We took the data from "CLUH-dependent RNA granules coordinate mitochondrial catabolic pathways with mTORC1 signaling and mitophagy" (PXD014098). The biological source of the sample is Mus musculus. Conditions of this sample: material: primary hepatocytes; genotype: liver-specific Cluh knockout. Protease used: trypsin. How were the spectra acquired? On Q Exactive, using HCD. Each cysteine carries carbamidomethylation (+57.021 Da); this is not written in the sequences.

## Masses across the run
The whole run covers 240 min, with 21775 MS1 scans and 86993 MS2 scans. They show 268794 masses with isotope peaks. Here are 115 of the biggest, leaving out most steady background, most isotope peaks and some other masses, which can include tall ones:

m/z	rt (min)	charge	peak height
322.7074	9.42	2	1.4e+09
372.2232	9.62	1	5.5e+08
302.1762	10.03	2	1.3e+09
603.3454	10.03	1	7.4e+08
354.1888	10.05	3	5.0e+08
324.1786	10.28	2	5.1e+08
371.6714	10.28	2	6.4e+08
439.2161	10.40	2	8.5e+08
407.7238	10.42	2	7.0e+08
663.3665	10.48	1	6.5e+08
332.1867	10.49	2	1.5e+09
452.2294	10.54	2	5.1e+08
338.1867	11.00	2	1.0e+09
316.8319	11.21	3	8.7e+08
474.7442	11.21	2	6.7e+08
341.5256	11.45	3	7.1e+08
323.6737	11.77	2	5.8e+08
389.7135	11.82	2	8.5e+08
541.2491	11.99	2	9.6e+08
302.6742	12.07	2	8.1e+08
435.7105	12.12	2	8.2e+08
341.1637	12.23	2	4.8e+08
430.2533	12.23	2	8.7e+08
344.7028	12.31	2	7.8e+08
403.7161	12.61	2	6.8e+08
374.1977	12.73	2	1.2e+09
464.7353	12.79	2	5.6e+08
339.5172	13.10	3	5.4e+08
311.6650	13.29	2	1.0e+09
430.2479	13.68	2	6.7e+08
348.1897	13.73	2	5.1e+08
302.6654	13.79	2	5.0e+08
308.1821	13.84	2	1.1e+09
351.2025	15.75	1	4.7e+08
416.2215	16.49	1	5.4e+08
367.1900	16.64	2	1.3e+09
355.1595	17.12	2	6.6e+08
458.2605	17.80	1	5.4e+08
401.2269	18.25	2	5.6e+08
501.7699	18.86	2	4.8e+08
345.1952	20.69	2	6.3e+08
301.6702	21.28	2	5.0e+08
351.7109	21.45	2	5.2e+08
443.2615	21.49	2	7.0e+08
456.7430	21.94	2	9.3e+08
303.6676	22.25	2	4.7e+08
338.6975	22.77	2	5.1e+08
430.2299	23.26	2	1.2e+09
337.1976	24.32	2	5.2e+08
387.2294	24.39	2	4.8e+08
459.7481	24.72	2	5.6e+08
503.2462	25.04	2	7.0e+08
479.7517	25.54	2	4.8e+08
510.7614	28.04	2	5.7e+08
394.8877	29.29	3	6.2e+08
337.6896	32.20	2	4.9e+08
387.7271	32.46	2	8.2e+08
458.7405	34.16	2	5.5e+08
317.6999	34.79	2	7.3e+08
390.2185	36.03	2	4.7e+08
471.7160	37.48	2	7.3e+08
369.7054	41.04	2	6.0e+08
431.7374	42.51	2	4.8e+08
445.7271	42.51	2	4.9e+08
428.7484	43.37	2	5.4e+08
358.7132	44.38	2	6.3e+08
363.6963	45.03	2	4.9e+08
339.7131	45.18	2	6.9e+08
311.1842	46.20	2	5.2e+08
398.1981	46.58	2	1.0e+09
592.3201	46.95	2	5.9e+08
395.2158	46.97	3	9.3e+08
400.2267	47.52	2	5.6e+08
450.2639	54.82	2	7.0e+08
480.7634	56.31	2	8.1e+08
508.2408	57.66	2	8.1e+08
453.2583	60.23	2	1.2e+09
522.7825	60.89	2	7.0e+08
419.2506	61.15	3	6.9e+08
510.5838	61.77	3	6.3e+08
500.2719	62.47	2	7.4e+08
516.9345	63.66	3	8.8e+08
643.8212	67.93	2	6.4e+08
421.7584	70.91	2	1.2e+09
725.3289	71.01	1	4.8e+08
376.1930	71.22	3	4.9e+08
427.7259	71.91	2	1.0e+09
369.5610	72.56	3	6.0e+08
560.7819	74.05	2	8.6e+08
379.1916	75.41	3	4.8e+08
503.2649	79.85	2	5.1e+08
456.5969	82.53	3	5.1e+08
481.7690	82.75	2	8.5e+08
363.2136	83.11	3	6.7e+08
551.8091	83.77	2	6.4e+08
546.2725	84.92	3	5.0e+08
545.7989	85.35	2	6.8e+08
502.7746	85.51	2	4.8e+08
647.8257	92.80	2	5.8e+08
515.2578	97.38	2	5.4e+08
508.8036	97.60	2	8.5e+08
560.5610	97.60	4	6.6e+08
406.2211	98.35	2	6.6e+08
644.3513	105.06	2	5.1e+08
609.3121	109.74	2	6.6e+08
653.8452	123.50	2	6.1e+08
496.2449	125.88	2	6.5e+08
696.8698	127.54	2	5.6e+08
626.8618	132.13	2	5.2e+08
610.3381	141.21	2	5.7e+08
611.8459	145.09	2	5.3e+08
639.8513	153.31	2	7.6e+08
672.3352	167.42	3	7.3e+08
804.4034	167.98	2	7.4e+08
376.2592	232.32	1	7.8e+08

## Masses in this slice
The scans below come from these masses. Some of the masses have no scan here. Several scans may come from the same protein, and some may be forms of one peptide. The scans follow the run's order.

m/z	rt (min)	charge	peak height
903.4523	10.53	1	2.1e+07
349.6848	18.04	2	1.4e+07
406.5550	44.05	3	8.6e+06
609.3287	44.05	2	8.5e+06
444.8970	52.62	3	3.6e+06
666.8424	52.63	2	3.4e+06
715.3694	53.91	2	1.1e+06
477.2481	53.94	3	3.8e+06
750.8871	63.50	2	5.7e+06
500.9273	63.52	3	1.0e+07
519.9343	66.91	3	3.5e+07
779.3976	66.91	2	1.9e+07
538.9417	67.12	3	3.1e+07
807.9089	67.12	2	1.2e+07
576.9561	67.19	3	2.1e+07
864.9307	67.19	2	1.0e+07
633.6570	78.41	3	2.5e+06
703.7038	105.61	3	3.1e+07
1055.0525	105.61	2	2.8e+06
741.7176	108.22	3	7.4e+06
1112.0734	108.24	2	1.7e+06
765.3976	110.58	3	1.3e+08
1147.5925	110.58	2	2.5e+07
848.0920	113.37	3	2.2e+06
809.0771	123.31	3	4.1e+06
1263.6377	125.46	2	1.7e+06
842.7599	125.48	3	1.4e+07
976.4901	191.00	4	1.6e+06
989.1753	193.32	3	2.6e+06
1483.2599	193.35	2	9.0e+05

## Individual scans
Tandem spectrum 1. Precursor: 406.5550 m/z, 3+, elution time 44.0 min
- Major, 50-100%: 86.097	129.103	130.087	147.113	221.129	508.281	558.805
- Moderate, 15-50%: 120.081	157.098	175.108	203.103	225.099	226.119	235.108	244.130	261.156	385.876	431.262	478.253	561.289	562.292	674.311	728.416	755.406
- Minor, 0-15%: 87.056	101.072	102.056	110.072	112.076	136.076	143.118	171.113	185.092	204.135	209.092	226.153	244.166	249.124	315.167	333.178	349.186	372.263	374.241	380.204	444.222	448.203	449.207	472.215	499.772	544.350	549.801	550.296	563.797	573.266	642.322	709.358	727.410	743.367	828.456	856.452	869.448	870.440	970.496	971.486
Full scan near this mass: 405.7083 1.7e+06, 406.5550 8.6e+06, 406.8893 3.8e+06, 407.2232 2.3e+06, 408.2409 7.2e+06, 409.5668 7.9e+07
Proposed peptide: TTARDELGLNK
Assignment confidence: 99%
Alternative assignments: none close
Fragment annotation:
| m/z | ion |
|---|---|
| 86.097 | Imm-L/I |
| 87.056 | Imm-N |
| 102.056 | Imm-E |
| 129.103 | y1-H2O |
| 130.087 | y1-NH3 |
| 143.118 | int. LG-CO |
| 147.113 | y1 |
| 171.113 | int. LG |
| 175.108 | a2 |
| 185.092 | b2-H2O |
| 203.103 | b2 |
| 244.130 | y2-NH3 |
| 261.156 | y2 |
| 374.241 | y3 |
| 431.262 | y4 |
| 444.222 | int. TARD |
| 472.215 | int. ARDE |
| 499.772 | y9-NH3++ |
| 508.281 | y9++ |
| 544.350 | y5 |
| 549.801 | y10-H2O++ |
| 550.296 | y10-NH3++ |
| 558.805 | y10++ |
| 674.311 | b6 |

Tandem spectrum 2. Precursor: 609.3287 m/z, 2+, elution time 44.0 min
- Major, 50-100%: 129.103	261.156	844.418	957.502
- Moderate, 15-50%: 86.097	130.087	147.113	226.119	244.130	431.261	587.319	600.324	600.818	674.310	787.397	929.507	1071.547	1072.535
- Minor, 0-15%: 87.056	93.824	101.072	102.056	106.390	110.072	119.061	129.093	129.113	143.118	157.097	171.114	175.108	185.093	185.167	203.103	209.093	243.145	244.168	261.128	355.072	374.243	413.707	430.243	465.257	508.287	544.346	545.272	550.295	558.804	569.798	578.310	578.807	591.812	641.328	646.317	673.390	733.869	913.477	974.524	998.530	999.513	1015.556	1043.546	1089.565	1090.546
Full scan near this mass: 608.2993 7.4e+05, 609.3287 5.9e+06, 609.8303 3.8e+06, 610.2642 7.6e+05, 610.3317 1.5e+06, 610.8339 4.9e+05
The same neutral mass as scan 1, at another charge and at about the same time. The peaks in common include that scan's b6, y1, y2, y3, y4, y5, y9++ and y10++.
Proposed peptide: TTARDELGLNK
Assignment confidence: 99%
Alternative assignments: none close
Fragment annotation:
| m/z | ion |
|---|---|
| 86.097 | Imm-L/I |
| 87.056 | Imm-N |
| 102.056 | Imm-E |
| 129.103 | y1-H2O |
| 129.113 | Imm-R |
| 130.087 | y1-NH3 |
| 143.118 | int. LG-CO |
| 147.113 | y1 |
| 171.114 | int. LG |
| 175.108 | a2 |
| 185.093 | b2-H2O |
| 203.103 | b2 |
| 243.145 | y2-H2O |
| 244.130 | y2-NH3 |
| 261.156 | y2 |
| 374.243 | y3 |
| 413.707 | b8-H2O++ |
| 430.243 | b4 |
| 431.261 | y4 |
| 508.287 | y9++ |
| 544.346 | y5 |
| 545.272 | b5 |
| 550.295 | y10-NH3++ |
| 558.804 | y10++ |
| 600.324 | parent-H2O++ |
| 600.818 | parent-NH3++ |
| 646.317 | a6 |
| 673.390 | y6 |
| 674.310 | b6 |
| 787.397 | b7 |
| 844.418 | b8 |
| 929.507 | a9 |
| 957.502 | b9 |
| 998.530 | y9-NH3 |
| 1015.556 | y9 |
| 1043.546 | a10 |
| 1071.547 | b10 |

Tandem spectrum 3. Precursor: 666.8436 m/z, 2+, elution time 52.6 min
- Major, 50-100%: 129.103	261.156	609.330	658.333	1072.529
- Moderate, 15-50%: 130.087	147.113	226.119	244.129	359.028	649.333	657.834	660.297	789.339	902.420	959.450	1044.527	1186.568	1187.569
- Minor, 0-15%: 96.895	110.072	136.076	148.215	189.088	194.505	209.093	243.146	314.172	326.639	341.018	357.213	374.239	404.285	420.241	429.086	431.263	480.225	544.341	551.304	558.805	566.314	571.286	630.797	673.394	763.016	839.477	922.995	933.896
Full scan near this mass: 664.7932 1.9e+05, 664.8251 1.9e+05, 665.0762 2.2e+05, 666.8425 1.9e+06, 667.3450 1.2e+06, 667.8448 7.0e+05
Compared with scan 1, the neutral mass is about 115.03 Da heavier. Recurring here: that scan's y1, y2, y3, y4, y5 and y10++. Shifted by that mass: that scan's b6 to 789.339 (b7 here).
Proposed peptide: DTTARDELGLNK
Assignment confidence: 98%
Alternative assignments: none close
Fragment annotation:
| m/z | ion |
|---|---|
| 129.103 | y1-H2O |
| 130.087 | y1-NH3 |
| 147.113 | y1 |
| 189.088 | a2 |
| 243.146 | y2-H2O |
| 244.129 | y2-NH3 |
| 261.156 | y2 |
| 357.213 | y3-NH3 |
| 374.239 | y3 |
| 431.263 | y4 |
| 480.225 | b9++ |
| 544.341 | y5 |
| 558.805 | y10++ |
| 609.330 | y11++ |
| 657.834 | parent-H2O++ |
| 658.333 | parent-NH3++ |
| 660.297 | b6 |
| 673.394 | y6 |
| 789.339 | b7 |
| 902.420 | b8 |
| 959.450 | b9 |
| 1072.529 | b10 |
| 1186.568 | b11 |
| 1187.569 | b11 iso1 |

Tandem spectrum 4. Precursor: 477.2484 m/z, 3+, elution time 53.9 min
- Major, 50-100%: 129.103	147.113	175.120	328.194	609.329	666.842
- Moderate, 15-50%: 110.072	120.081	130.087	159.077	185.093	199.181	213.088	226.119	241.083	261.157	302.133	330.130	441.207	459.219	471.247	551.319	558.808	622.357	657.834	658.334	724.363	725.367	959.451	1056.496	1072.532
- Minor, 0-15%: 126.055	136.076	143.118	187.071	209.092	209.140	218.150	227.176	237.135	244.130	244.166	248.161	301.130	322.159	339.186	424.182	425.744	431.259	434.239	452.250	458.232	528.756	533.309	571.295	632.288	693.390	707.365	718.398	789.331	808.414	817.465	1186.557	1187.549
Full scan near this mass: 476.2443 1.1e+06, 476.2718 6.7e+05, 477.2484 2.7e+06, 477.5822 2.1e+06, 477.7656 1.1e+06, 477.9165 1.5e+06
Relative to scan 3, this peptide measures about 97.05 Da heavier. Recurring here: scan 3's y1, y2, y4, y10++ and y11++. Shifted by that mass, divided by the ion's charge: that scan's b9 to 1056.496 (b10 here), b9++ to 528.756 (b10++ here).
Proposed peptide: PDTTARDELGLNK
Assignment confidence: 99%
Alternative assignments: none close
Fragment annotation:
| m/z | ion |
|---|---|
| 129.103 | y1-H2O |
| 130.087 | y1-NH3 |
| 147.113 | y1 |
| 185.093 | a2 |
| 213.088 | b2 |
| 244.130 | y2-NH3 |
| 261.157 | y2 |
| 328.194 | y6-H2O++ |
| 431.259 | y4 |
| 471.247 | parent-H2O+++ |
| 528.756 | b10++ |
| 558.808 | y10++ |
| 609.329 | y11++ |
| 657.834 | y12-H2O++ |
| 658.334 | y12-NH3++ |
| 666.842 | y12++ |
| 1056.496 | b10 |

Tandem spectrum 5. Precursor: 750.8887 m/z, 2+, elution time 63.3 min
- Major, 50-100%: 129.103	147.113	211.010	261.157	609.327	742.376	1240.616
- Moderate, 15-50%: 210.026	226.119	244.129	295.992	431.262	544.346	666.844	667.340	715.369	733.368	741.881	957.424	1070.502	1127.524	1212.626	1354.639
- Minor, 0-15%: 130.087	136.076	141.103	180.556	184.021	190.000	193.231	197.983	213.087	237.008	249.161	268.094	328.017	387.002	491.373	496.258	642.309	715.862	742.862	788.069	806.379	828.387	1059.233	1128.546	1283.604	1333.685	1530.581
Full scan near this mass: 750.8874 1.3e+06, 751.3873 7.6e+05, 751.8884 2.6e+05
Compared with scan 4, the neutral mass is about 71.04 Da heavier. The peaks in common include scan 4's y1, y2, y4, y11++ and y12++. Moved by the same mass: scan 4's b10 to 1127.524 (b11 here).
Proposed peptide: APDTTARDELGLNK
Assignment confidence: 99%
Alternative assignments: none close
Fragment annotation:
| m/z | ion |
|---|---|
| 129.103 | y1-H2O |
| 130.087 | y1-NH3 |
| 141.103 | a2 |
| 147.113 | y1 |
| 213.087 | int. PD |
| 244.129 | y2-NH3 |
| 261.157 | y2 |
| 431.262 | y4 |
| 544.346 | y5 |
| 609.327 | y11++ |
| 666.844 | y12++ |
| 715.369 | y13++ |
| 741.881 | parent-H2O++ |
| 742.376 | parent-NH3++ |
| 828.387 | b8 |
| 957.424 | b9 |
| 1070.502 | b10 |
| 1127.524 | b11 |
| 1212.626 | a12 |
| 1240.616 | b12 |

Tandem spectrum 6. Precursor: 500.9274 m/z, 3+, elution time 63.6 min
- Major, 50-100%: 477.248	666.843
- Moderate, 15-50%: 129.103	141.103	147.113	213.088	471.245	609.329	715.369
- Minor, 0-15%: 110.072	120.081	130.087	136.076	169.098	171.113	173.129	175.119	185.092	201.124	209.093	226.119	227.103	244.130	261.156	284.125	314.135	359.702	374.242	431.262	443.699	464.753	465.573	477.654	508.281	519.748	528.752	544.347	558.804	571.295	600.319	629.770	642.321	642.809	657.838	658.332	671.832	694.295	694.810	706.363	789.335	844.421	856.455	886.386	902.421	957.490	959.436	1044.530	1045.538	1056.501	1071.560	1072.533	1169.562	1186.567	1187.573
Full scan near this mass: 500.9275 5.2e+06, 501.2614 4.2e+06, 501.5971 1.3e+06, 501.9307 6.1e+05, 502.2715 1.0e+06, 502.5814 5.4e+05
The same neutral mass as scan 5, at another charge and at about the same time. The peaks in common include scan 5's y1, y2, y4, y5, y11++, y12++ and y13++.
Proposed peptide: APDTTARDELGLNK
Assignment confidence: 99%
Alternative assignments: none close
Fragment annotation:
| m/z | ion |
|---|---|
| 129.103 | y1-H2O |
| 130.087 | y1-NH3 |
| 141.103 | a2 |
| 147.113 | y1 |
| 169.098 | b2 |
| 171.113 | int. LG |
| 185.092 | int. PD-CO |
| 213.088 | int. PD |
| 244.130 | y2-NH3 |
| 261.156 | y2 |
| 284.125 | b3 |
| 314.135 | int. PDT |
| 374.242 | y3 |
| 431.262 | y4 |
| 477.248 | y13+++ |
| 508.281 | y9++ |
| 544.347 | y5 |
| 558.804 | y10++ |
| 600.319 | y11-H2O++ |
| 609.329 | y11++ |
| 642.321 | int. PDTTAR |
| 657.838 | y12-H2O++ |
| 658.332 | y12-NH3++ |
| 666.843 | y12++ |
| 706.363 | y13-H2O++ |
| 715.369 | y13++ |

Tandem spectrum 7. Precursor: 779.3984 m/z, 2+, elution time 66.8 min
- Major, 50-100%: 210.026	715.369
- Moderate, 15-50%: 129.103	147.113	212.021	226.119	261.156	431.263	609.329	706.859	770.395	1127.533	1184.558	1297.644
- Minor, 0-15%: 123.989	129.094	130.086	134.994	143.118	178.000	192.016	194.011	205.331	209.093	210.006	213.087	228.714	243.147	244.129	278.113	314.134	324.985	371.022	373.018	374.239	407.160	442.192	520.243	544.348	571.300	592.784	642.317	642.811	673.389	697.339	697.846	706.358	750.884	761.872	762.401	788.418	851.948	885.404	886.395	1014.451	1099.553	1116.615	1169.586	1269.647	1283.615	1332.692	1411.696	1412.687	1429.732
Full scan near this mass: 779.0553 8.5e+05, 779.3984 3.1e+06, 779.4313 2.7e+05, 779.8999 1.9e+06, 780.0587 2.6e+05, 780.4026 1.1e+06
Against scan 5, this peptide measures about 57.02 Da heavier. The peaks in common include scan 5's y1, y2, y4, y5, y11++ and y13++. Shifted by that mass: that scan's b8 to 885.404 (b9 here), b9 to 1014.451 (b10 here), b10 to 1127.533 (b11 here), b11 to 1184.558 (b12 here), b12 to 1297.644 (b13 here).
Proposed peptide: GAPDTTARDELGLNK
Assignment confidence: 99%
Alternative assignments: none close
Fragment annotation:
| m/z | ion |
|---|---|
| 129.103 | y1-H2O |
| 130.086 | y1-NH3 |
| 147.113 | y1 |
| 213.087 | int. PD |
| 226.119 | b3 |
| 243.147 | y2-H2O |
| 244.129 | y2-NH3 |
| 261.156 | y2 |
| 314.134 | int. PDT |
| 374.239 | y3 |
| 431.263 | y4 |
| 442.192 | b5 |
| 544.348 | y5 |
| 592.784 | b12++ |
| 609.329 | y11++ |
| 673.389 | y6 |
| 697.339 | b14-H2O++ |
| 706.859 | y13-NH3++ |
| 715.369 | y13++ |
| 750.884 | y14++ |
| 770.395 | parent-H2O++ |
| 788.418 | y7 |
| 885.404 | b9 |
| 1014.451 | b10 |
| 1116.615 | y10 |
| 1127.533 | b11 |
| 1184.558 | b12 |
| 1269.647 | a13 |
| 1297.644 | b13 |
| 1332.692 | y12 |
| 1411.696 | b14 |
| 1412.687 | b14 iso1 |
| 1429.732 | y13 |

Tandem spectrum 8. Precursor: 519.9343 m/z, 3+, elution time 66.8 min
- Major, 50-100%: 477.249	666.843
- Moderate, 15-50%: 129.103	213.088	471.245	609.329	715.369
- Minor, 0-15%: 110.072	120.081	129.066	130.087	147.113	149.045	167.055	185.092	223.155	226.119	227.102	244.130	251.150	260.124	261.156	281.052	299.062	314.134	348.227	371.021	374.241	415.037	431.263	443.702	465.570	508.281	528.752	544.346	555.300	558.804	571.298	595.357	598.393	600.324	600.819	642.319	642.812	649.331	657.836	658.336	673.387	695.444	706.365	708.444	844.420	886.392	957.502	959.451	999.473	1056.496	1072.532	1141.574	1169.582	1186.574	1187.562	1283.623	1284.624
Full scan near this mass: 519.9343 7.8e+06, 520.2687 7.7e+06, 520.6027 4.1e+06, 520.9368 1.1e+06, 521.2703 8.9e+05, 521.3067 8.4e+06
The same neutral mass as scan 7, in a different charge state and at about the same time. Shared peaks include scan 7's y1, y2, y3, y4, y5, y6, y11++ and y13++.
Proposed peptide: GAPDTTARDELGLNK
Assignment confidence: 99%
Alternative assignments: none close
Fragment annotation:
| m/z | ion |
|---|---|
| 129.066 | b2 |
| 129.103 | y1-H2O |
| 130.087 | y1-NH3 |
| 147.113 | y1 |
| 185.092 | int. PD-CO |
| 213.088 | int. PD |
| 226.119 | b3 |
| 244.130 | y2-NH3 |
| 261.156 | y2 |
| 314.134 | int. PDT |
| 374.241 | y3 |
| 431.263 | y4 |
| 477.249 | y13+++ |
| 508.281 | y9++ |
| 544.346 | y5 |
| 558.804 | y10++ |
| 600.324 | y11-H2O++ |
| 600.819 | y11-NH3++ |
| 609.329 | y11++ |
| 642.319 | int. PDTTAR |
| 657.836 | y12-H2O++ |
| 658.336 | y12-H2O++ iso1 |
| 666.843 | y12++ |
| 673.387 | y6 |
| 706.365 | y13-H2O++ |
| 715.369 | y13++ |

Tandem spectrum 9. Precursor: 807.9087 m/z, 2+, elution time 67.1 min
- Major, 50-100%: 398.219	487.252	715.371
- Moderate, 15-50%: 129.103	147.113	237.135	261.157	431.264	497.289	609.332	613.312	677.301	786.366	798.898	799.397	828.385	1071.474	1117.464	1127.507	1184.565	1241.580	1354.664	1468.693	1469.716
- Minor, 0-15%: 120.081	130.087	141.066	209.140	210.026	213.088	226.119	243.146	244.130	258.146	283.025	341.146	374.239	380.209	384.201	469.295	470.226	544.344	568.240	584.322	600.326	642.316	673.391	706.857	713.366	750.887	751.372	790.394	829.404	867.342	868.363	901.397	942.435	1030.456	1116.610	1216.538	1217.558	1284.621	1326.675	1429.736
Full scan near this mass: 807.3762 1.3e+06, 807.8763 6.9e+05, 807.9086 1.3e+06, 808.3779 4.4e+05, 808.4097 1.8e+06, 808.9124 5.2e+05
Relative to scan 7, the neutral mass is about 57.02 Da heavier. The peaks in common include scan 7's y4, y5, y6, y10, y11++, y13, y13++ and y14++. Moved by the same mass: scan 7's b9 to 942.435 (b10 here), b10 to 1071.474 (b11 here), b11 to 1184.565 (b12 here), b12 to 1241.580 (b13 here), b13 to 1354.664 (b14 here).
Proposed peptide: GGAPDTTARDELGLNK
Assignment confidence: 99%
Alternative assignments: none close
Fragment annotation:
| m/z | ion |
|---|---|
| 129.103 | y1-H2O |
| 130.087 | y1-NH3 |
| 147.113 | y1 |
| 213.088 | int. PD |
| 226.119 | int. GAP |
| 243.146 | y2-H2O |
| 244.130 | y2-NH3 |
| 261.157 | y2 |
| 341.146 | int. GAPD |
| 374.239 | y3 |
| 431.264 | y4 |
| 544.344 | y5 |
| 600.326 | y11-H2O++ |
| 609.332 | y11++ |
| 673.391 | y6 |
| 706.857 | y13-NH3++ |
| 715.371 | y13++ |
| 750.887 | y14++ |
| 798.898 | parent-H2O++ |
| 799.397 | parent-NH3++ |
| 942.435 | b10 |
| 1071.474 | b11 |
| 1116.610 | y10 |
| 1184.565 | b12 |
| 1241.580 | b13 |
| 1326.675 | a14 |
| 1354.664 | b14 |
| 1429.736 | y13 |
| 1468.693 | b15 |

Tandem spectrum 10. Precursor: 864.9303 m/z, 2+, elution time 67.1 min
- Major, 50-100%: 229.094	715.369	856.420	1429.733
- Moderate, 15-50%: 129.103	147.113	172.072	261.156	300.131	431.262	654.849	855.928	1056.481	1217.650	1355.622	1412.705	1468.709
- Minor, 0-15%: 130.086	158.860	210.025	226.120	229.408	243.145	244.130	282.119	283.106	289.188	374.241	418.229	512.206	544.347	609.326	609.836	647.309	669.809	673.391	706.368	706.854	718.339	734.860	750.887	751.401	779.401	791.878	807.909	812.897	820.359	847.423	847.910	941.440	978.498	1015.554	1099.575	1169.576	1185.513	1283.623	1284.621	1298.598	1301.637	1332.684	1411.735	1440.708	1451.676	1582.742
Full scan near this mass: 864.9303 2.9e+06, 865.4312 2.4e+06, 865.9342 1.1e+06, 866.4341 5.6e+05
Against scan 9, the neutral mass is about 114.04 Da heavier. The peaks in common include that scan's y3, y4, y5, y6, y11++, y13, y13++ and y14++. Moved by the same mass: that scan's b10 to 1056.481 (b11 here), b11 to 1185.513 (b12 here), b12 to 1298.598 (b13 here), b13 to 1355.622 (b14 here), b14 to 1468.709 (b15 here).
Proposed peptide: NGGAPDTTARDELGLNK
Assignment confidence: 98%
Alternative assignments: none close
Fragment annotation:
| m/z | ion |
|---|---|
| 129.103 | y1-H2O |
| 130.086 | y1-NH3 |
| 147.113 | y1 |
| 172.072 | b2 |
| 226.120 | int. GAP |
| 229.094 | b3 |
| 243.145 | y2-H2O |
| 244.130 | y2-NH3 |
| 261.156 | y2 |
| 282.119 | b4-H2O |
| 283.106 | b4-NH3 |
| 300.131 | b4 |
| 374.241 | y3 |
| 431.262 | y4 |
| 512.206 | b6 |
| 544.347 | y5 |
| 609.326 | y11++ |
| 673.391 | y6 |
| 706.368 | y13-H2O++ |
| 706.854 | y13-NH3++ |
| 715.369 | y13++ |
| 734.860 | b15++ |
| 750.887 | y14++ |
| 779.401 | y15++ |
| 791.878 | b16++ |
| 807.909 | y16++ |
| 855.928 | parent-H2O++ |
| 856.420 | parent-NH3++ |
| 941.440 | b10 |
| 1015.554 | y9 |
| 1056.481 | b11 |
| 1099.575 | y10-NH3 |
| 1185.513 | b12 |
| 1217.650 | y11 |
| 1298.598 | b13 |
| 1332.684 | y12 |
| 1355.622 | b14 |
| 1412.705 | y13-NH3 |
| 1429.733 | y13 |
| 1440.708 | a15 |
| 1451.676 | b15-NH3 |
| 1468.709 | b15 |
| 1582.742 | b16 |

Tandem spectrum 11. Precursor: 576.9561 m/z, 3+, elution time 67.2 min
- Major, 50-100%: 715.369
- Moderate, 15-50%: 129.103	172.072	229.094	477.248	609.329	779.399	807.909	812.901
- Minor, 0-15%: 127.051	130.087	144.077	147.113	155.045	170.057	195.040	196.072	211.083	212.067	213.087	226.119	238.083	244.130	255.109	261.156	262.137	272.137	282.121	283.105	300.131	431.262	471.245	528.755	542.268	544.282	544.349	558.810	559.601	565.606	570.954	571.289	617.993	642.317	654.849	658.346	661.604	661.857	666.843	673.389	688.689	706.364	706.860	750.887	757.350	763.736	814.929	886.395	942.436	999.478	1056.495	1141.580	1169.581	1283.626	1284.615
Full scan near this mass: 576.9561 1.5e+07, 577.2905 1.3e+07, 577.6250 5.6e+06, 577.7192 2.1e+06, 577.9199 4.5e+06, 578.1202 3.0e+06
Same neutral mass as scan 10, in a different charge state and at about the same time. The peaks in common include that scan's y4, y5, y6, y11++, y13++, y14++, y15++ and y16++.
Proposed peptide: NGGAPDTTARDELGLNK
Assignment confidence: 99%
Alternative assignments: none close
Fragment annotation:
| m/z | ion |
|---|---|
| 129.103 | y1-H2O |
| 130.087 | y1-NH3 |
| 144.077 | a2 |
| 147.113 | y1 |
| 155.045 | b2-NH3 |
| 172.072 | b2 |
| 211.083 | b3-H2O |
| 212.067 | b3-NH3 |
| 213.087 | int. PD |
| 226.119 | int. GAP |
| 229.094 | b3 |
| 244.130 | y2-NH3 |
| 261.156 | y2 |
| 272.137 | a4 |
| 282.121 | b4-H2O |
| 283.105 | b4-NH3 |
| 300.131 | b4 |
| 431.262 | y4 |
| 544.349 | y5 |
| 558.810 | y10++ |
| 570.954 | parent-H2O+++ |
| 571.289 | parent-H2O+++ iso1 |
| 609.329 | y11++ |
| 666.843 | y12++ |
| 673.389 | y6 |
| 706.364 | y13-H2O++ |
| 706.860 | y13-NH3++ |
| 715.369 | y13++ |
| 750.887 | y14++ |
| 779.399 | y15++ |
| 807.909 | y16++ |

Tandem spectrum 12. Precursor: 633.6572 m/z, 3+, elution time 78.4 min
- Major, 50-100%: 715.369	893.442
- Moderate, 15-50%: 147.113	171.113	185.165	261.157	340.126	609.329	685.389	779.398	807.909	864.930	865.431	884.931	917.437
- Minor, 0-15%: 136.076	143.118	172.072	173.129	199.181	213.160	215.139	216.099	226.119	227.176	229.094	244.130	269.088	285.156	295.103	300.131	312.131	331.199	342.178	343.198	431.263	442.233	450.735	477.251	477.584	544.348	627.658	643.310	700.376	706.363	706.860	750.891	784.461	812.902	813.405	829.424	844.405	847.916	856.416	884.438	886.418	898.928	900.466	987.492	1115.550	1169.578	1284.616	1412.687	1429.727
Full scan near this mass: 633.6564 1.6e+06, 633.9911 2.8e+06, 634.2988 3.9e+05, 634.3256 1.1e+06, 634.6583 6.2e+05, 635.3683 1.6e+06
Against scan 11, this peptide measures about 170.10 Da heavier. The peaks in common include scan 11's y2, y4, y5, y11++, y13++, y14++, y15++ and y16++. Shifted by that mass: scan 11's b2 to 342.178 (b4 here).
Proposed peptide: IGNGGAPDTTARDELGLNK
Assignment confidence: 99%
Alternative assignments: none close
Fragment annotation:
| m/z | ion |
|---|---|
| 143.118 | a2 |
| 147.113 | y1 |
| 171.113 | b2 |
| 172.072 | int. GN |
| 226.119 | int. GAP |
| 229.094 | int. GNG |
| 244.130 | y2-NH3 |
| 261.157 | y2 |
| 285.156 | b3 |
| 300.131 | int. NGGA |
| 342.178 | b4 |
| 431.263 | y4 |
| 544.348 | y5 |
| 609.329 | y11++ |
| 627.658 | parent-H2O+++ |
| 706.363 | y13-H2O++ |
| 706.860 | y13-NH3++ |
| 715.369 | y13++ |
| 750.891 | y14++ |
| 779.398 | y15++ |
| 807.909 | y16++ |
| 856.416 | y17-NH3++ |
| 864.930 | y17++ |
| 865.431 | y17++ iso1 |
| 884.438 | y18-H2O++ |
| 884.931 | y18-NH3++ |
| 893.442 | y18++ |
| 1429.727 | y13 |

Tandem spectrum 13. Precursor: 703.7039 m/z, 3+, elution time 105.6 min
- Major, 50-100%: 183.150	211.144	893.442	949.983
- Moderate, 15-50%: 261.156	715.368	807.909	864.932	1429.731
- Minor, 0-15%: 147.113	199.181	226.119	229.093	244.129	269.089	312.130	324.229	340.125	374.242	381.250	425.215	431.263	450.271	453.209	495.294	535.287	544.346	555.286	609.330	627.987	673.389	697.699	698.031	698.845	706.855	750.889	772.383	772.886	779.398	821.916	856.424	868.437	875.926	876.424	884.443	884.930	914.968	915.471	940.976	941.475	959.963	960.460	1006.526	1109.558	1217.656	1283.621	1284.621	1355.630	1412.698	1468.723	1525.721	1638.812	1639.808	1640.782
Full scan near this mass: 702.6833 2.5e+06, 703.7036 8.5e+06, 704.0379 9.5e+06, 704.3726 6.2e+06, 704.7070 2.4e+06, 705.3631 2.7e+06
Compared with scan 12, this peptide measures about 210.14 Da heavier. The peaks in common include scan 12's y5, y13, y13++, y14++, y15++, y16++, y17++ and y18++. Moved by the same mass: scan 12's b2 to 381.250 (b4 here), b3 to 495.294 (b5 here).
Proposed peptide: PIIGNGGAPDTTARDELGLNK
Assignment confidence: 99%
Alternative assignments: none close
Fragment annotation:
| m/z | ion |
|---|---|
| 147.113 | y1 |
| 183.150 | a2 |
| 211.144 | b2 |
| 226.119 | int. GAP |
| 229.093 | int. GNG |
| 244.129 | y2-NH3 |
| 261.156 | y2 |
| 324.229 | b3 |
| 374.242 | y3 |
| 381.250 | b4 |
| 431.263 | y4 |
| 495.294 | b5 |
| 535.287 | b6-NH3 |
| 544.346 | y5 |
| 673.389 | y6 |
| 697.699 | parent-H2O+++ |
| 698.031 | parent-NH3+++ |
| 706.855 | y13-NH3++ |
| 715.368 | y13++ |
| 750.889 | y14++ |
| 779.398 | y15++ |
| 807.909 | y16++ |
| 856.424 | y17-NH3++ |
| 864.932 | y17++ |
| 868.437 | b18++ |
| 884.443 | y18-H2O++ |
| 884.930 | y18-NH3++ |
| 893.442 | y18++ |
| 940.976 | y19-H2O++ |
| 941.475 | y19-NH3++ |
| 949.983 | y19++ |
| 1006.526 | y20++ |
| 1217.656 | y11 |
| 1412.698 | y13-NH3 |
| 1429.731 | y13 |

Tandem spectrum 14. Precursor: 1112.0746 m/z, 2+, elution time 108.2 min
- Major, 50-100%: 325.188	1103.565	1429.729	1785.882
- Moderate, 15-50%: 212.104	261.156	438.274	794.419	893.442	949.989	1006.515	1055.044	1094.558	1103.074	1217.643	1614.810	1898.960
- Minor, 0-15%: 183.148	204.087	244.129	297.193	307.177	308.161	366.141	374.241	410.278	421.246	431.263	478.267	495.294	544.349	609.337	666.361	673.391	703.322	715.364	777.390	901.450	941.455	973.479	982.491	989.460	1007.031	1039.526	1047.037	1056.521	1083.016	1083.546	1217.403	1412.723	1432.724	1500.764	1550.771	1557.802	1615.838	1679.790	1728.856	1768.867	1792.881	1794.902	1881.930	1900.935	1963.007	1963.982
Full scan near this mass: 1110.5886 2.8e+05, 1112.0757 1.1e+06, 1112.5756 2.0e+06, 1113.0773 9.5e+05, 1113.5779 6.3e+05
Compared with scan 13, the neutral mass is about 114.04 Da heavier. Shared peaks include scan 13's y4, y5, y6, y11, y13, y13++, y18++ and y19++. Shifted by that mass: that scan's b2 to 325.188 (b3 here), b3 to 438.274 (b4 here), b4 to 495.294 (b5 here), b5 to 609.337 (b6 here).
Proposed peptide: NPIIGNGGAPDTTARDELGLNK
Assignment confidence: 99%
Alternative assignments: none close
Fragment annotation:
| m/z | ion |
|---|---|
| 212.104 | b2 |
| 244.129 | y2-NH3 |
| 261.156 | y2 |
| 297.193 | a3 |
| 307.177 | b3-H2O |
| 308.161 | b3-NH3 |
| 325.188 | b3 |
| 374.241 | y3 |
| 410.278 | a4 |
| 421.246 | b4-NH3 |
| 431.263 | y4 |
| 438.274 | b4 |
| 478.267 | b5-NH3 |
| 495.294 | b5 |
| 544.349 | y5 |
| 609.337 | b6 |
| 666.361 | b7 |
| 673.391 | y6 |
| 715.364 | y13++ |
| 777.390 | b9-NH3 |
| 794.419 | b9 |
| 893.442 | y18++ |
| 949.989 | y19++ |
| 973.479 | b20-NH3++ |
| 989.460 | b11-NH3 |
| 1006.515 | b11 |
| 1055.044 | y21++ |
| 1103.074 | parent-H2O++ |
| 1103.565 | parent-NH3++ |
| 1217.643 | y11 |
| 1412.723 | y13-NH3 |
| 1429.729 | y13 |
| 1500.764 | y14 |
| 1550.771 | b16 |
| 1557.802 | y15 |
| 1614.810 | y16 |
| 1679.790 | b17 |
| 1728.856 | y17 |
| 1768.867 | y18-NH3 |
| 1785.882 | y18 |
| 1792.881 | b18 |
| 1881.930 | y19-NH3 |
| 1898.960 | y19 |
| 1963.007 | b20 |

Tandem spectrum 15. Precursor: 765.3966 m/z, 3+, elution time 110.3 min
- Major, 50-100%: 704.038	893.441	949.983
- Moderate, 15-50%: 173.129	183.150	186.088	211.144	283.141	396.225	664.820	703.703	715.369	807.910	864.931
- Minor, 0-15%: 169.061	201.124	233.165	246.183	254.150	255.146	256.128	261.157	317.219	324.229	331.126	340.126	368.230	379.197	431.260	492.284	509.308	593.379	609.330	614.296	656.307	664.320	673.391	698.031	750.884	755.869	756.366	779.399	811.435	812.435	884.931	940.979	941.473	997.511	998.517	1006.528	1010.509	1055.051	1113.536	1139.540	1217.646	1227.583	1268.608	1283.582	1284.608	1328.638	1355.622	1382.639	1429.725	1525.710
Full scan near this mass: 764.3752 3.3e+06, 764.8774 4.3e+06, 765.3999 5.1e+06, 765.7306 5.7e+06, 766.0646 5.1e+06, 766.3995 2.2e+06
Compared with scan 14, the neutral mass is about 71.03 Da heavier. Shared peaks include that scan's y4, y6, y11, y13, y13++, y18++, y19++ and y21++. Moved by the same mass: scan 14's b2 to 283.141 (b3 here), b3 to 396.225 (b4 here), b4 to 509.308 (b5 here).
Proposed peptide: ANPIIGNGGAPDTTARDELGLNK
Assignment confidence: 99%
Alternative assignments: none close
Fragment annotation:
| m/z | ion |
|---|---|
| 169.061 | b2-NH3 |
| 183.150 | int. PI-CO |
| 186.088 | b2 |
| 211.144 | int. PI |
| 255.146 | a3 |
| 261.157 | y2 |
| 283.141 | b3 |
| 324.229 | int. PII |
| 368.230 | a4 |
| 379.197 | b4-NH3 |
| 396.225 | b4 |
| 431.260 | y4 |
| 492.284 | b5-NH3 |
| 509.308 | b5 |
| 609.330 | y11++ |
| 673.391 | y6 |
| 703.703 | y21+++ |
| 704.038 | y21+++ iso1 |
| 715.369 | y13++ |
| 750.884 | y14++ |
| 779.399 | y15++ |
| 807.910 | y16++ |
| 864.931 | y17++ |
| 884.931 | y18-NH3++ |
| 893.441 | y18++ |
| 940.979 | y19-H2O++ |
| 941.473 | y19-NH3++ |
| 949.983 | y19++ |
| 997.511 | y20-H2O++ |
| 1006.528 | y20++ |
| 1055.051 | y21++ |
| 1217.646 | y11 |
| 1429.725 | y13 |

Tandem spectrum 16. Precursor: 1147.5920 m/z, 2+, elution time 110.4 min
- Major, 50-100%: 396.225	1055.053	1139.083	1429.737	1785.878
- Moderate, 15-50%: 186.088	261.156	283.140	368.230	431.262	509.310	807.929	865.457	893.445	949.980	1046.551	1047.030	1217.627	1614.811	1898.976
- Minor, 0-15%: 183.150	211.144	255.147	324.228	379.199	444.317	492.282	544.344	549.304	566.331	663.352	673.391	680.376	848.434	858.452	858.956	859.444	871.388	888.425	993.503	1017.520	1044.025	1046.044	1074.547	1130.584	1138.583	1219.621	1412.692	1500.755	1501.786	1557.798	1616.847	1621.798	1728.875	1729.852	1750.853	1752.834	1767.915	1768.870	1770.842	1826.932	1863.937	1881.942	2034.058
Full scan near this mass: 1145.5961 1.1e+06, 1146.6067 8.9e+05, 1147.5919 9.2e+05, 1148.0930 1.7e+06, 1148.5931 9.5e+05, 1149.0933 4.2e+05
The same neutral mass as scan 15, at another charge and at about the same time. Shared peaks include scan 15's b5, y2, y4, y6, y13, y18++, y19++ and y21++.
Proposed peptide: ANPIIGNGGAPDTTARDELGLNK
Assignment confidence: 98%
Alternative assignments: none close
Fragment annotation:
| m/z | ion |
|---|---|
| 183.150 | int. PI-CO |
| 186.088 | b2 |
| 211.144 | int. PI |
| 255.147 | a3 |
| 261.156 | y2 |
| 283.140 | b3 |
| 324.228 | int. PII |
| 368.230 | a4 |
| 379.199 | b4-NH3 |
| 396.225 | b4 |
| 431.262 | y4 |
| 492.282 | b5-NH3 |
| 509.310 | b5 |
| 544.344 | y5 |
| 549.304 | b6-NH3 |
| 566.331 | b6 |
| 663.352 | b7-NH3 |
| 673.391 | y6 |
| 680.376 | b7 |
| 848.434 | b10-NH3 |
| 865.457 | b10 |
| 893.445 | y18++ |
| 949.980 | y19++ |
| 1017.520 | b21++ |
| 1046.044 | y21-H2O++ |
| 1046.551 | y21-NH3++ |
| 1055.053 | y21++ |
| 1074.547 | b22++ |
| 1138.583 | parent-H2O++ |
| 1139.083 | parent-NH3++ |
| 1412.692 | y13-NH3 |
| 1429.737 | y13 |
| 1500.755 | y14 |
| 1557.798 | y15 |
| 1614.811 | y16 |
| 1621.798 | b17 |
| 1728.875 | y17 |
| 1750.853 | b18 |
| 1768.870 | y18-NH3 |
| 1785.878 | y18 |
| 1863.937 | b19 |
| 1881.942 | y19-NH3 |
| 1898.976 | y19 |
| 2034.058 | b21 |

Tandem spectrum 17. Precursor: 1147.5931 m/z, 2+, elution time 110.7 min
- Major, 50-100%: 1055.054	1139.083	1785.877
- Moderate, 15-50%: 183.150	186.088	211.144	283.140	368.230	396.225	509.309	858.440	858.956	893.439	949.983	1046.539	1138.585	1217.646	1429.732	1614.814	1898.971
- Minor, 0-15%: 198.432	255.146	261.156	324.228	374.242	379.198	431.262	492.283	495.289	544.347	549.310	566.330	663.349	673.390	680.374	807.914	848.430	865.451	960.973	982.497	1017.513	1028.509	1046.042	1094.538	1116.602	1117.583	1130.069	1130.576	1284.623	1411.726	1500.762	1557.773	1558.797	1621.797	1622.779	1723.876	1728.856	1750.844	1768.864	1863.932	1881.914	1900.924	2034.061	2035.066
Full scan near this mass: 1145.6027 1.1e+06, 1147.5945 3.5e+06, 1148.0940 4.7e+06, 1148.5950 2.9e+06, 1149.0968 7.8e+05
The same precursor as scan 16 and at about the same time. The peaks in common include that scan's y15, y16, y17, y18, y18++, y19, y19++ and y21++.
Proposed peptide: ANPIIGNGGAPDTTARDELGLNK
Assignment confidence: 99%
Alternative assignments: none close
Fragment annotation:
| m/z | ion |
|---|---|
| 183.150 | int. PI-CO |
| 186.088 | b2 |
| 211.144 | int. PI |
| 255.146 | a3 |
| 261.156 | y2 |
| 283.140 | b3 |
| 324.228 | int. PII |
| 368.230 | a4 |
| 374.242 | y3 |
| 379.198 | b4-NH3 |
| 396.225 | b4 |
| 431.262 | y4 |
| 492.283 | b5-NH3 |
| 509.309 | b5 |
| 544.347 | y5 |
| 549.310 | b6-NH3 |
| 566.330 | b6 |
| 663.349 | b7-NH3 |
| 673.390 | y6 |
| 680.374 | b7 |
| 807.914 | y16++ |
| 848.430 | b10-NH3 |
| 865.451 | b10 |
| 893.439 | y18++ |
| 949.983 | y19++ |
| 960.973 | b20++ |
| 1017.513 | b21++ |
| 1046.042 | y21-H2O++ |
| 1046.539 | y21-NH3++ |
| 1055.054 | y21++ |
| 1116.602 | y10 |
| 1138.585 | parent-H2O++ |
| 1139.083 | parent-NH3++ |
| 1217.646 | y11 |
| 1411.726 | y13-H2O |
| 1429.732 | y13 |
| 1500.762 | y14 |
| 1557.773 | y15 |
| 1614.814 | y16 |
| 1621.797 | b17 |
| 1728.856 | y17 |
| 1750.844 | b18 |
| 1768.864 | y18-NH3 |
| 1785.877 | y18 |
| 1863.932 | b19 |
| 1881.914 | y19-NH3 |
| 1898.971 | y19 |

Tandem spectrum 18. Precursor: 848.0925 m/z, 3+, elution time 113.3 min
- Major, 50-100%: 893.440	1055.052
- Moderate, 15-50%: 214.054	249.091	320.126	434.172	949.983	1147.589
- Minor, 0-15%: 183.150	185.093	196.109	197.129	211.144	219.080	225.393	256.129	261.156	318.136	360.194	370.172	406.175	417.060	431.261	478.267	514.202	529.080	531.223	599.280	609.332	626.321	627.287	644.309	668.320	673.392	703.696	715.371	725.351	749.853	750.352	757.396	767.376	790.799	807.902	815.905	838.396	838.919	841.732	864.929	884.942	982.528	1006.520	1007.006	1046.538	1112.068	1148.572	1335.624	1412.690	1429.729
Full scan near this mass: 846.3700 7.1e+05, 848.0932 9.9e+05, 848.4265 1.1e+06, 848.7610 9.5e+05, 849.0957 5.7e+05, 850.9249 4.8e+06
Compared with scan 17, this peptide measures about 248.08 Da heavier. The peaks in common include that scan's y2, y4, y6, y13, y16++, y18++, y19++ and y21++. Moved by the same mass: that scan's b2 to 434.172 (b4 here), b3 to 531.223 (b5 here), b4 to 644.309 (b6 here), b5 to 757.396 (b7 here).
Proposed peptide: TM(ox)ANPIIGNGGAPDTTARDELGLNK
Assignment confidence: 99%
Alternative assignments: none close
Fragment annotation:
| m/z | ion |
|---|---|
| 183.150 | int. PI-CO |
| 185.093 | b2-CH4SO |
| 211.144 | int. PI |
| 219.080 | int. M(ox)A |
| 249.091 | b2 |
| 256.129 | b3-CH4SO |
| 261.156 | y2 |
| 320.126 | b3 |
| 370.172 | b4-CH4SO |
| 406.175 | a4 |
| 431.261 | y4 |
| 434.172 | b4 |
| 514.202 | b5-NH3 |
| 531.223 | b5 |
| 609.332 | y11++ |
| 627.287 | b6-NH3 |
| 644.309 | b6 |
| 673.392 | y6 |
| 715.371 | y13++ |
| 757.396 | b7 |
| 807.902 | y16++ |
| 864.929 | y17++ |
| 893.440 | y18++ |
| 949.983 | y19++ |
| 1006.520 | y20++ |
| 1046.538 | y21-NH3++ |
| 1055.052 | y21++ |
| 1112.068 | y22++ |
| 1147.589 | y23++ |
| 1412.690 | y13-NH3 |
| 1429.729 | y13 |

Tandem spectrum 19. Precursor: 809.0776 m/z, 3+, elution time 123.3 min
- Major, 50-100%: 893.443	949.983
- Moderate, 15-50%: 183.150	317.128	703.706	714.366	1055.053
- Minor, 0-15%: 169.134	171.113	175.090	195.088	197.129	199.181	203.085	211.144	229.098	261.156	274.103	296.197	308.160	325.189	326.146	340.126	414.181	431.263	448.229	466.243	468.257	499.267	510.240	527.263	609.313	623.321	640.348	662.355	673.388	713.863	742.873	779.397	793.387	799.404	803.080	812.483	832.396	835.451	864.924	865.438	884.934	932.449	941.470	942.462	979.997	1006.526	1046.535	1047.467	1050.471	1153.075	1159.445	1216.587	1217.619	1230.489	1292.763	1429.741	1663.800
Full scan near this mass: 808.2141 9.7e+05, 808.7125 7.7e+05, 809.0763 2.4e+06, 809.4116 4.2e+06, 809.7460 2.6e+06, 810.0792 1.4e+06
Compared with scan 17, this peptide measures about 131.04 Da heavier. Recurring here: scan 17's y2, y4, y6, y13, y18++, y19++ and y21++. Moved by the same mass: that scan's b2 to 317.128 (b3 here), b3 to 414.181 (b4 here), b4 to 527.263 (b5 here), b5 to 640.348 (b6 here).
Proposed peptide: MANPIIGNGGAPDTTARDELGLNK
Assignment confidence: 90%
Alternative assignments: none close
Fragment annotation:
| m/z | ion |
|---|---|
| 171.113 | int. IG |
| 175.090 | a2 |
| 183.150 | int. PI-CO |
| 203.085 | b2 |
| 211.144 | int. PI |
| 261.156 | y2 |
| 317.128 | b3 |
| 325.189 | int. NPI |
| 414.181 | b4 |
| 431.263 | y4 |
| 499.267 | a5 |
| 510.240 | b5-NH3 |
| 527.263 | b5 |
| 623.321 | b6-NH3 |
| 640.348 | b6 |
| 673.388 | y6 |
| 703.706 | y21+++ |
| 779.397 | y15++ |
| 803.080 | parent-H2O+++ |
| 864.924 | y17++ |
| 884.934 | y18-NH3++ |
| 893.443 | y18++ |
| 941.470 | y19-NH3++ |
| 949.983 | y19++ |
| 1006.526 | y20++ |
| 1046.535 | y21-NH3++ |
| 1055.053 | y21++ |
| 1429.741 | y13 |

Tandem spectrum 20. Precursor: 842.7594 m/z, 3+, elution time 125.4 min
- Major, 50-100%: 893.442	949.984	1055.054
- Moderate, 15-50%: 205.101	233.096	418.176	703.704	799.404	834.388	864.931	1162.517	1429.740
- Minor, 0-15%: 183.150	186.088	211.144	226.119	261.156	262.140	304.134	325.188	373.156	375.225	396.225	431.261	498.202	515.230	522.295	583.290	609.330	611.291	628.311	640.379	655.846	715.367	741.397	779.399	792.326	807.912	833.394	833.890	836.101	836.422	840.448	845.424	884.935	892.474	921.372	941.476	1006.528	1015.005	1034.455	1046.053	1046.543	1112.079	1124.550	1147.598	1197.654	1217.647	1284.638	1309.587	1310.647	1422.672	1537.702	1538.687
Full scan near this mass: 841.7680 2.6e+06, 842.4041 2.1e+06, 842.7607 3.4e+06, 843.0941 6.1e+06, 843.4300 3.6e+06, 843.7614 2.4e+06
Relative to scan 18, this peptide measures about 16.00 Da lighter. The peaks in common include scan 18's y16++, y17++, y18++, y19++, y20++, y21++, y22++ and y23++. Moved by the same mass: that scan's b2 to 233.096, b3 to 304.134, b4 to 418.176, b5 to 515.230, b6 to 628.311.
Proposed peptide: TMANPIIGNGGAPDTTARDELGLNK
Assignment confidence: 99%
Alternative assignments: none close
Fragment annotation:
| m/z | ion |
|---|---|
| 183.150 | int. PI-CO |
| 186.088 | int. AN |
| 205.101 | a2 |
| 211.144 | int. PI |
| 226.119 | int. GAP |
| 233.096 | b2 |
| 261.156 | y2 |
| 304.134 | b3 |
| 325.188 | int. NPI |
| 396.225 | int. ANPI |
| 418.176 | b4 |
| 431.261 | y4 |
| 498.202 | b5-NH3 |
| 515.230 | b5 |
| 609.330 | y11++ |
| 611.291 | b6-NH3 |
| 628.311 | b6 |
| 715.367 | y13++ |
| 741.397 | b7 |
| 779.399 | y15++ |
| 799.404 | y16-NH3++ |
| 807.912 | y16++ |
| 864.931 | y17++ |
| 884.935 | y18-NH3++ |
| 893.442 | y18++ |
| 941.476 | y19-NH3++ |
| 949.984 | y19++ |
| 1006.528 | y20++ |
| 1046.053 | y21-H2O++ |
| 1046.543 | y21-NH3++ |
| 1055.054 | y21++ |
| 1112.079 | y22++ |
| 1124.550 | b23-H2O++ |
| 1147.598 | y23++ |
| 1217.647 | y11 |
| 1429.740 | y13 |

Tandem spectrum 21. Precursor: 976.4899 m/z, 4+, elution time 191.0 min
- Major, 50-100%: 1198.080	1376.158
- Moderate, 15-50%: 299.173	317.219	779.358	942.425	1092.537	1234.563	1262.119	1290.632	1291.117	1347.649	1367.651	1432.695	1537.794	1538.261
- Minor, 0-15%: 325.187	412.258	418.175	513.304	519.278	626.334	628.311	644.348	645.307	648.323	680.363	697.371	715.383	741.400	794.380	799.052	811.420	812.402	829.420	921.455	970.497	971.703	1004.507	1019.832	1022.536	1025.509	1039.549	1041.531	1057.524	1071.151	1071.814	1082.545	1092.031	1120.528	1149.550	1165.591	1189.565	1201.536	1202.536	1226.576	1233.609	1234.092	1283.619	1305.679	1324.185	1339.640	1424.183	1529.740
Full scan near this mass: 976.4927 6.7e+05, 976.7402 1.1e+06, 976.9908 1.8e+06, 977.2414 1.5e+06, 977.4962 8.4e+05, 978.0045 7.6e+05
Proposed peptide: GQILTMANPIIGNGGAPDTTARDELGLNK(ac)YMESDGIK
Assignment confidence: 90%
Alternative assignments: none close
Fragment annotation:
| m/z | ion |
|---|---|
| 299.173 | b3 |
| 317.219 | y3 |
| 325.187 | int. NPI |
| 412.258 | b4 |
| 418.175 | int. TMAN |
| 513.304 | b5 |
| 519.278 | y5 |
| 626.334 | b6-H2O |
| 644.348 | b6 |
| 648.323 | y6 |
| 697.371 | b7-H2O |
| 715.383 | b7 |
| 779.358 | y7 |
| 799.052 | y21+++ |
| 811.420 | b8-H2O |
| 812.402 | b8-NH3 |
| 829.420 | b8 |
| 942.425 | y8 |
| 1022.536 | b10-NH3 |
| 1025.509 | y29+++ |
| 1039.549 | b10 |
| 1041.531 | y18++ |
| 1092.031 | y19++ |
| 1092.537 | y19++ iso1 |
| 1149.550 | y20++ |
| 1189.565 | y21-NH3++ |
| 1198.080 | y21++ |
| 1226.576 | y10 |
| 1233.609 | y22++ |
| 1262.119 | y23++ |
| 1290.632 | y24++ |
| 1305.679 | b13-H2O |
| 1339.640 | y11 |
| 1347.649 | y25++ |
| 1367.651 | y26-NH3++ |
| 1376.158 | y26++ |
| 1424.183 | y27-NH3++ |
| 1432.695 | y27++ |

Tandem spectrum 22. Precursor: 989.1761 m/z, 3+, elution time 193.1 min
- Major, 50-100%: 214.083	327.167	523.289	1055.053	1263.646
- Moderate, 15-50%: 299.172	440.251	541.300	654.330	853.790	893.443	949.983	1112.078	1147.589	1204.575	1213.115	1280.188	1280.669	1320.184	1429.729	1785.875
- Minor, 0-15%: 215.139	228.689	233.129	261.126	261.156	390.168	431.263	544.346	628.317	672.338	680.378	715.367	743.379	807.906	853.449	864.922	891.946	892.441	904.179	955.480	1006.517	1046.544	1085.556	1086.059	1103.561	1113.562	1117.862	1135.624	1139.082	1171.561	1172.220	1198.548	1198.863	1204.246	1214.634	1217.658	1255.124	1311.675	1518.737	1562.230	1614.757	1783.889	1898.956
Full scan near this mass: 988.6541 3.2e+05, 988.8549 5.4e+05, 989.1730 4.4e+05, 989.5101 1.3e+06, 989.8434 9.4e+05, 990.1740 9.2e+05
Relative to scan 20, the neutral mass is about 439.25 Da heavier. Recurring here: that scan's y16++, y17++, y18++, y19++, y20++, y21++, y22++ and y23++. Shifted by that mass: that scan's b2 to 672.338 (b6 here), b3 to 743.379 (b7 here).
Proposed peptide: (fo)-GQILTMANPIIGNGGAPDTTARDELGLNK
Assignment confidence: 90%
Alternative assignments: none close
Fragment annotation:
| m/z | ion |
|---|---|
| 214.083 | b2 |
| 215.139 | int. LT |
| 261.156 | y2 |
| 299.172 | a3 |
| 327.167 | b3 |
| 431.263 | y4 |
| 440.251 | b4 |
| 523.289 | b5-H2O |
| 541.300 | b5 |
| 544.346 | y5 |
| 654.330 | b6-H2O |
| 672.338 | b6 |
| 715.367 | y13++ |
| 743.379 | b7 |
| 807.906 | y16++ |
| 864.922 | y17++ |
| 893.443 | y18++ |
| 949.983 | y19++ |
| 1006.517 | y20++ |
| 1046.544 | y21-NH3++ |
| 1055.053 | y21++ |
| 1103.561 | y22-NH3++ |
| 1112.078 | y22++ |
| 1139.082 | y23-NH3++ |
| 1147.589 | y23++ |
| 1213.115 | y24++ |
| 1217.658 | y11 |
| 1255.124 | y25-NH3++ |
| 1263.646 | y25++ |
| 1311.675 | y26-NH3++ |
| 1320.184 | y26++ |
| 1429.729 | y13 |
| 1785.875 | y18 |
| 1898.956 | y19 |

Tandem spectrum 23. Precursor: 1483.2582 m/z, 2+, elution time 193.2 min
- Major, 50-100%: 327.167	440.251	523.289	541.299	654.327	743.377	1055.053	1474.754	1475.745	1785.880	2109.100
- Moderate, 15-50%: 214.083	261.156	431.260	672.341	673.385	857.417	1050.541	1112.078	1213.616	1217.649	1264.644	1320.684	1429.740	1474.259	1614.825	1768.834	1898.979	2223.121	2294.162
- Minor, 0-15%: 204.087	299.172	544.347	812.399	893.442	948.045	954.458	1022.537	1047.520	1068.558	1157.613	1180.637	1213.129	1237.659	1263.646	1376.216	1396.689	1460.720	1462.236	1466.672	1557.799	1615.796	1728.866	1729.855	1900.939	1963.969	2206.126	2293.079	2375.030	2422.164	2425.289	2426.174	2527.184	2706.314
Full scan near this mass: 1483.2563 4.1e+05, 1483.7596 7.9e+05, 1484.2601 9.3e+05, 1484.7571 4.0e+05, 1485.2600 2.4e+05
Same neutral mass as scan 22, in a different charge state and at about the same time. The peaks in common include scan 22's y13, y18, y18++, y19, y21++, y22++, y24++ and y25++.
Proposed peptide: (fo)-GQILTMANPIIGNGGAPDTTARDELGLNK
Assignment confidence: 90%
Alternative assignments: none close
Fragment annotation:
| m/z | ion |
|---|---|
| 214.083 | b2 |
| 261.156 | y2 |
| 299.172 | a3 |
| 327.167 | b3 |
| 431.260 | y4 |
| 440.251 | b4 |
| 523.289 | b5-H2O |
| 541.299 | b5 |
| 544.347 | y5 |
| 654.327 | b6-H2O |
| 672.341 | b6 |
| 673.385 | y6 |
| 743.377 | b7 |
| 857.417 | b8 |
| 893.442 | y18++ |
| 954.458 | b9 |
| 1050.541 | b10-NH3 |
| 1055.053 | y21++ |
| 1112.078 | y22++ |
| 1180.637 | b11 |
| 1213.129 | y24++ |
| 1217.649 | y11 |
| 1237.659 | b12 |
| 1263.646 | y25++ |
| 1429.740 | y13 |
| 1474.259 | parent-H2O++ |
| 1474.754 | parent-NH3++ |
| 1557.799 | y15 |
| 1614.825 | y16 |
| 1615.796 | b17-H2O |
| 1728.866 | y17 |
| 1768.834 | y18-NH3 |
| 1785.880 | y18 |
| 1898.979 | y19 |
| 2109.100 | y21 |
| 2206.126 | y22-NH3 |
| 2223.121 | y22 |
| 2293.079 | b23 |
| 2294.162 | y23 |
| 2422.164 | b24 |

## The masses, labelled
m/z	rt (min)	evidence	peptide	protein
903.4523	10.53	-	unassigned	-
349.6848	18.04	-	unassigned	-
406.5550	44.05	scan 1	TTARDELGLNK	Cps1
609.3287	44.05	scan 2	TTARDELGLNK	Cps1
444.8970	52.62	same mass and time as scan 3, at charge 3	DTTARDELGLNK	Cps1
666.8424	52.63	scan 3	DTTARDELGLNK	Cps1
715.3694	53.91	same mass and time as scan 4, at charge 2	PDTTARDELGLNK	Cps1
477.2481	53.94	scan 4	PDTTARDELGLNK	Cps1
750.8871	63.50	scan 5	APDTTARDELGLNK	Cps1
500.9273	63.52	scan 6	APDTTARDELGLNK	Cps1
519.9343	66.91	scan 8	GAPDTTARDELGLNK	Cps1
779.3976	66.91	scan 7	GAPDTTARDELGLNK	Cps1
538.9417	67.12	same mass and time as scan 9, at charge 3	GGAPDTTARDELGLNK	Cps1
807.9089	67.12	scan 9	GGAPDTTARDELGLNK	Cps1
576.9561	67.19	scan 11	NGGAPDTTARDELGLNK	Cps1
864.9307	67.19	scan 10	NGGAPDTTARDELGLNK	Cps1
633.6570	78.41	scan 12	IGNGGAPDTTARDELGLNK	Cps1
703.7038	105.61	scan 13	PIIGNGGAPDTTARDELGLNK	Cps1
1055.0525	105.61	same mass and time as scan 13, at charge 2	PIIGNGGAPDTTARDELGLNK	Cps1
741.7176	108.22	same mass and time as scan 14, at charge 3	NPIIGNGGAPDTTARDELGLNK	Cps1
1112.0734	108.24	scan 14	NPIIGNGGAPDTTARDELGLNK	Cps1
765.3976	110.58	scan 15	ANPIIGNGGAPDTTARDELGLNK	Cps1
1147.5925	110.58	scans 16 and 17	ANPIIGNGGAPDTTARDELGLNK	Cps1
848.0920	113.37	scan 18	TM(ox)ANPIIGNGGAPDTTARDELGLNK	Cps1
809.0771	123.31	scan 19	MANPIIGNGGAPDTTARDELGLNK	Cps1
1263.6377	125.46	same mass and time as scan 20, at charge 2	TMANPIIGNGGAPDTTARDELGLNK	Cps1
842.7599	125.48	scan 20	TMANPIIGNGGAPDTTARDELGLNK	Cps1
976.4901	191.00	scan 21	GQILTMANPIIGNGGAPDTTARDELGLNK(ac)YMESDGIK	Cps1
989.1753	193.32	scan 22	(fo)-GQILTMANPIIGNGGAPDTTARDELGLNK	Cps1
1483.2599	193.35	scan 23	(fo)-GQILTMANPIIGNGGAPDTTARDELGLNK	Cps1

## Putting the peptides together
- Scans 1, 2, 3, 4, 5, 6, 7, 8, 9, 10, 11, 12, 13, 14, 15, 16, 17, 18, 19, 20, 21, 22 and 23: 15 peptides of Carbamoyl-phosphate synthase [ammonia], mitochondrial (Cps1, Q8C196). These scans cover residues 91-127 of its 1500 residues.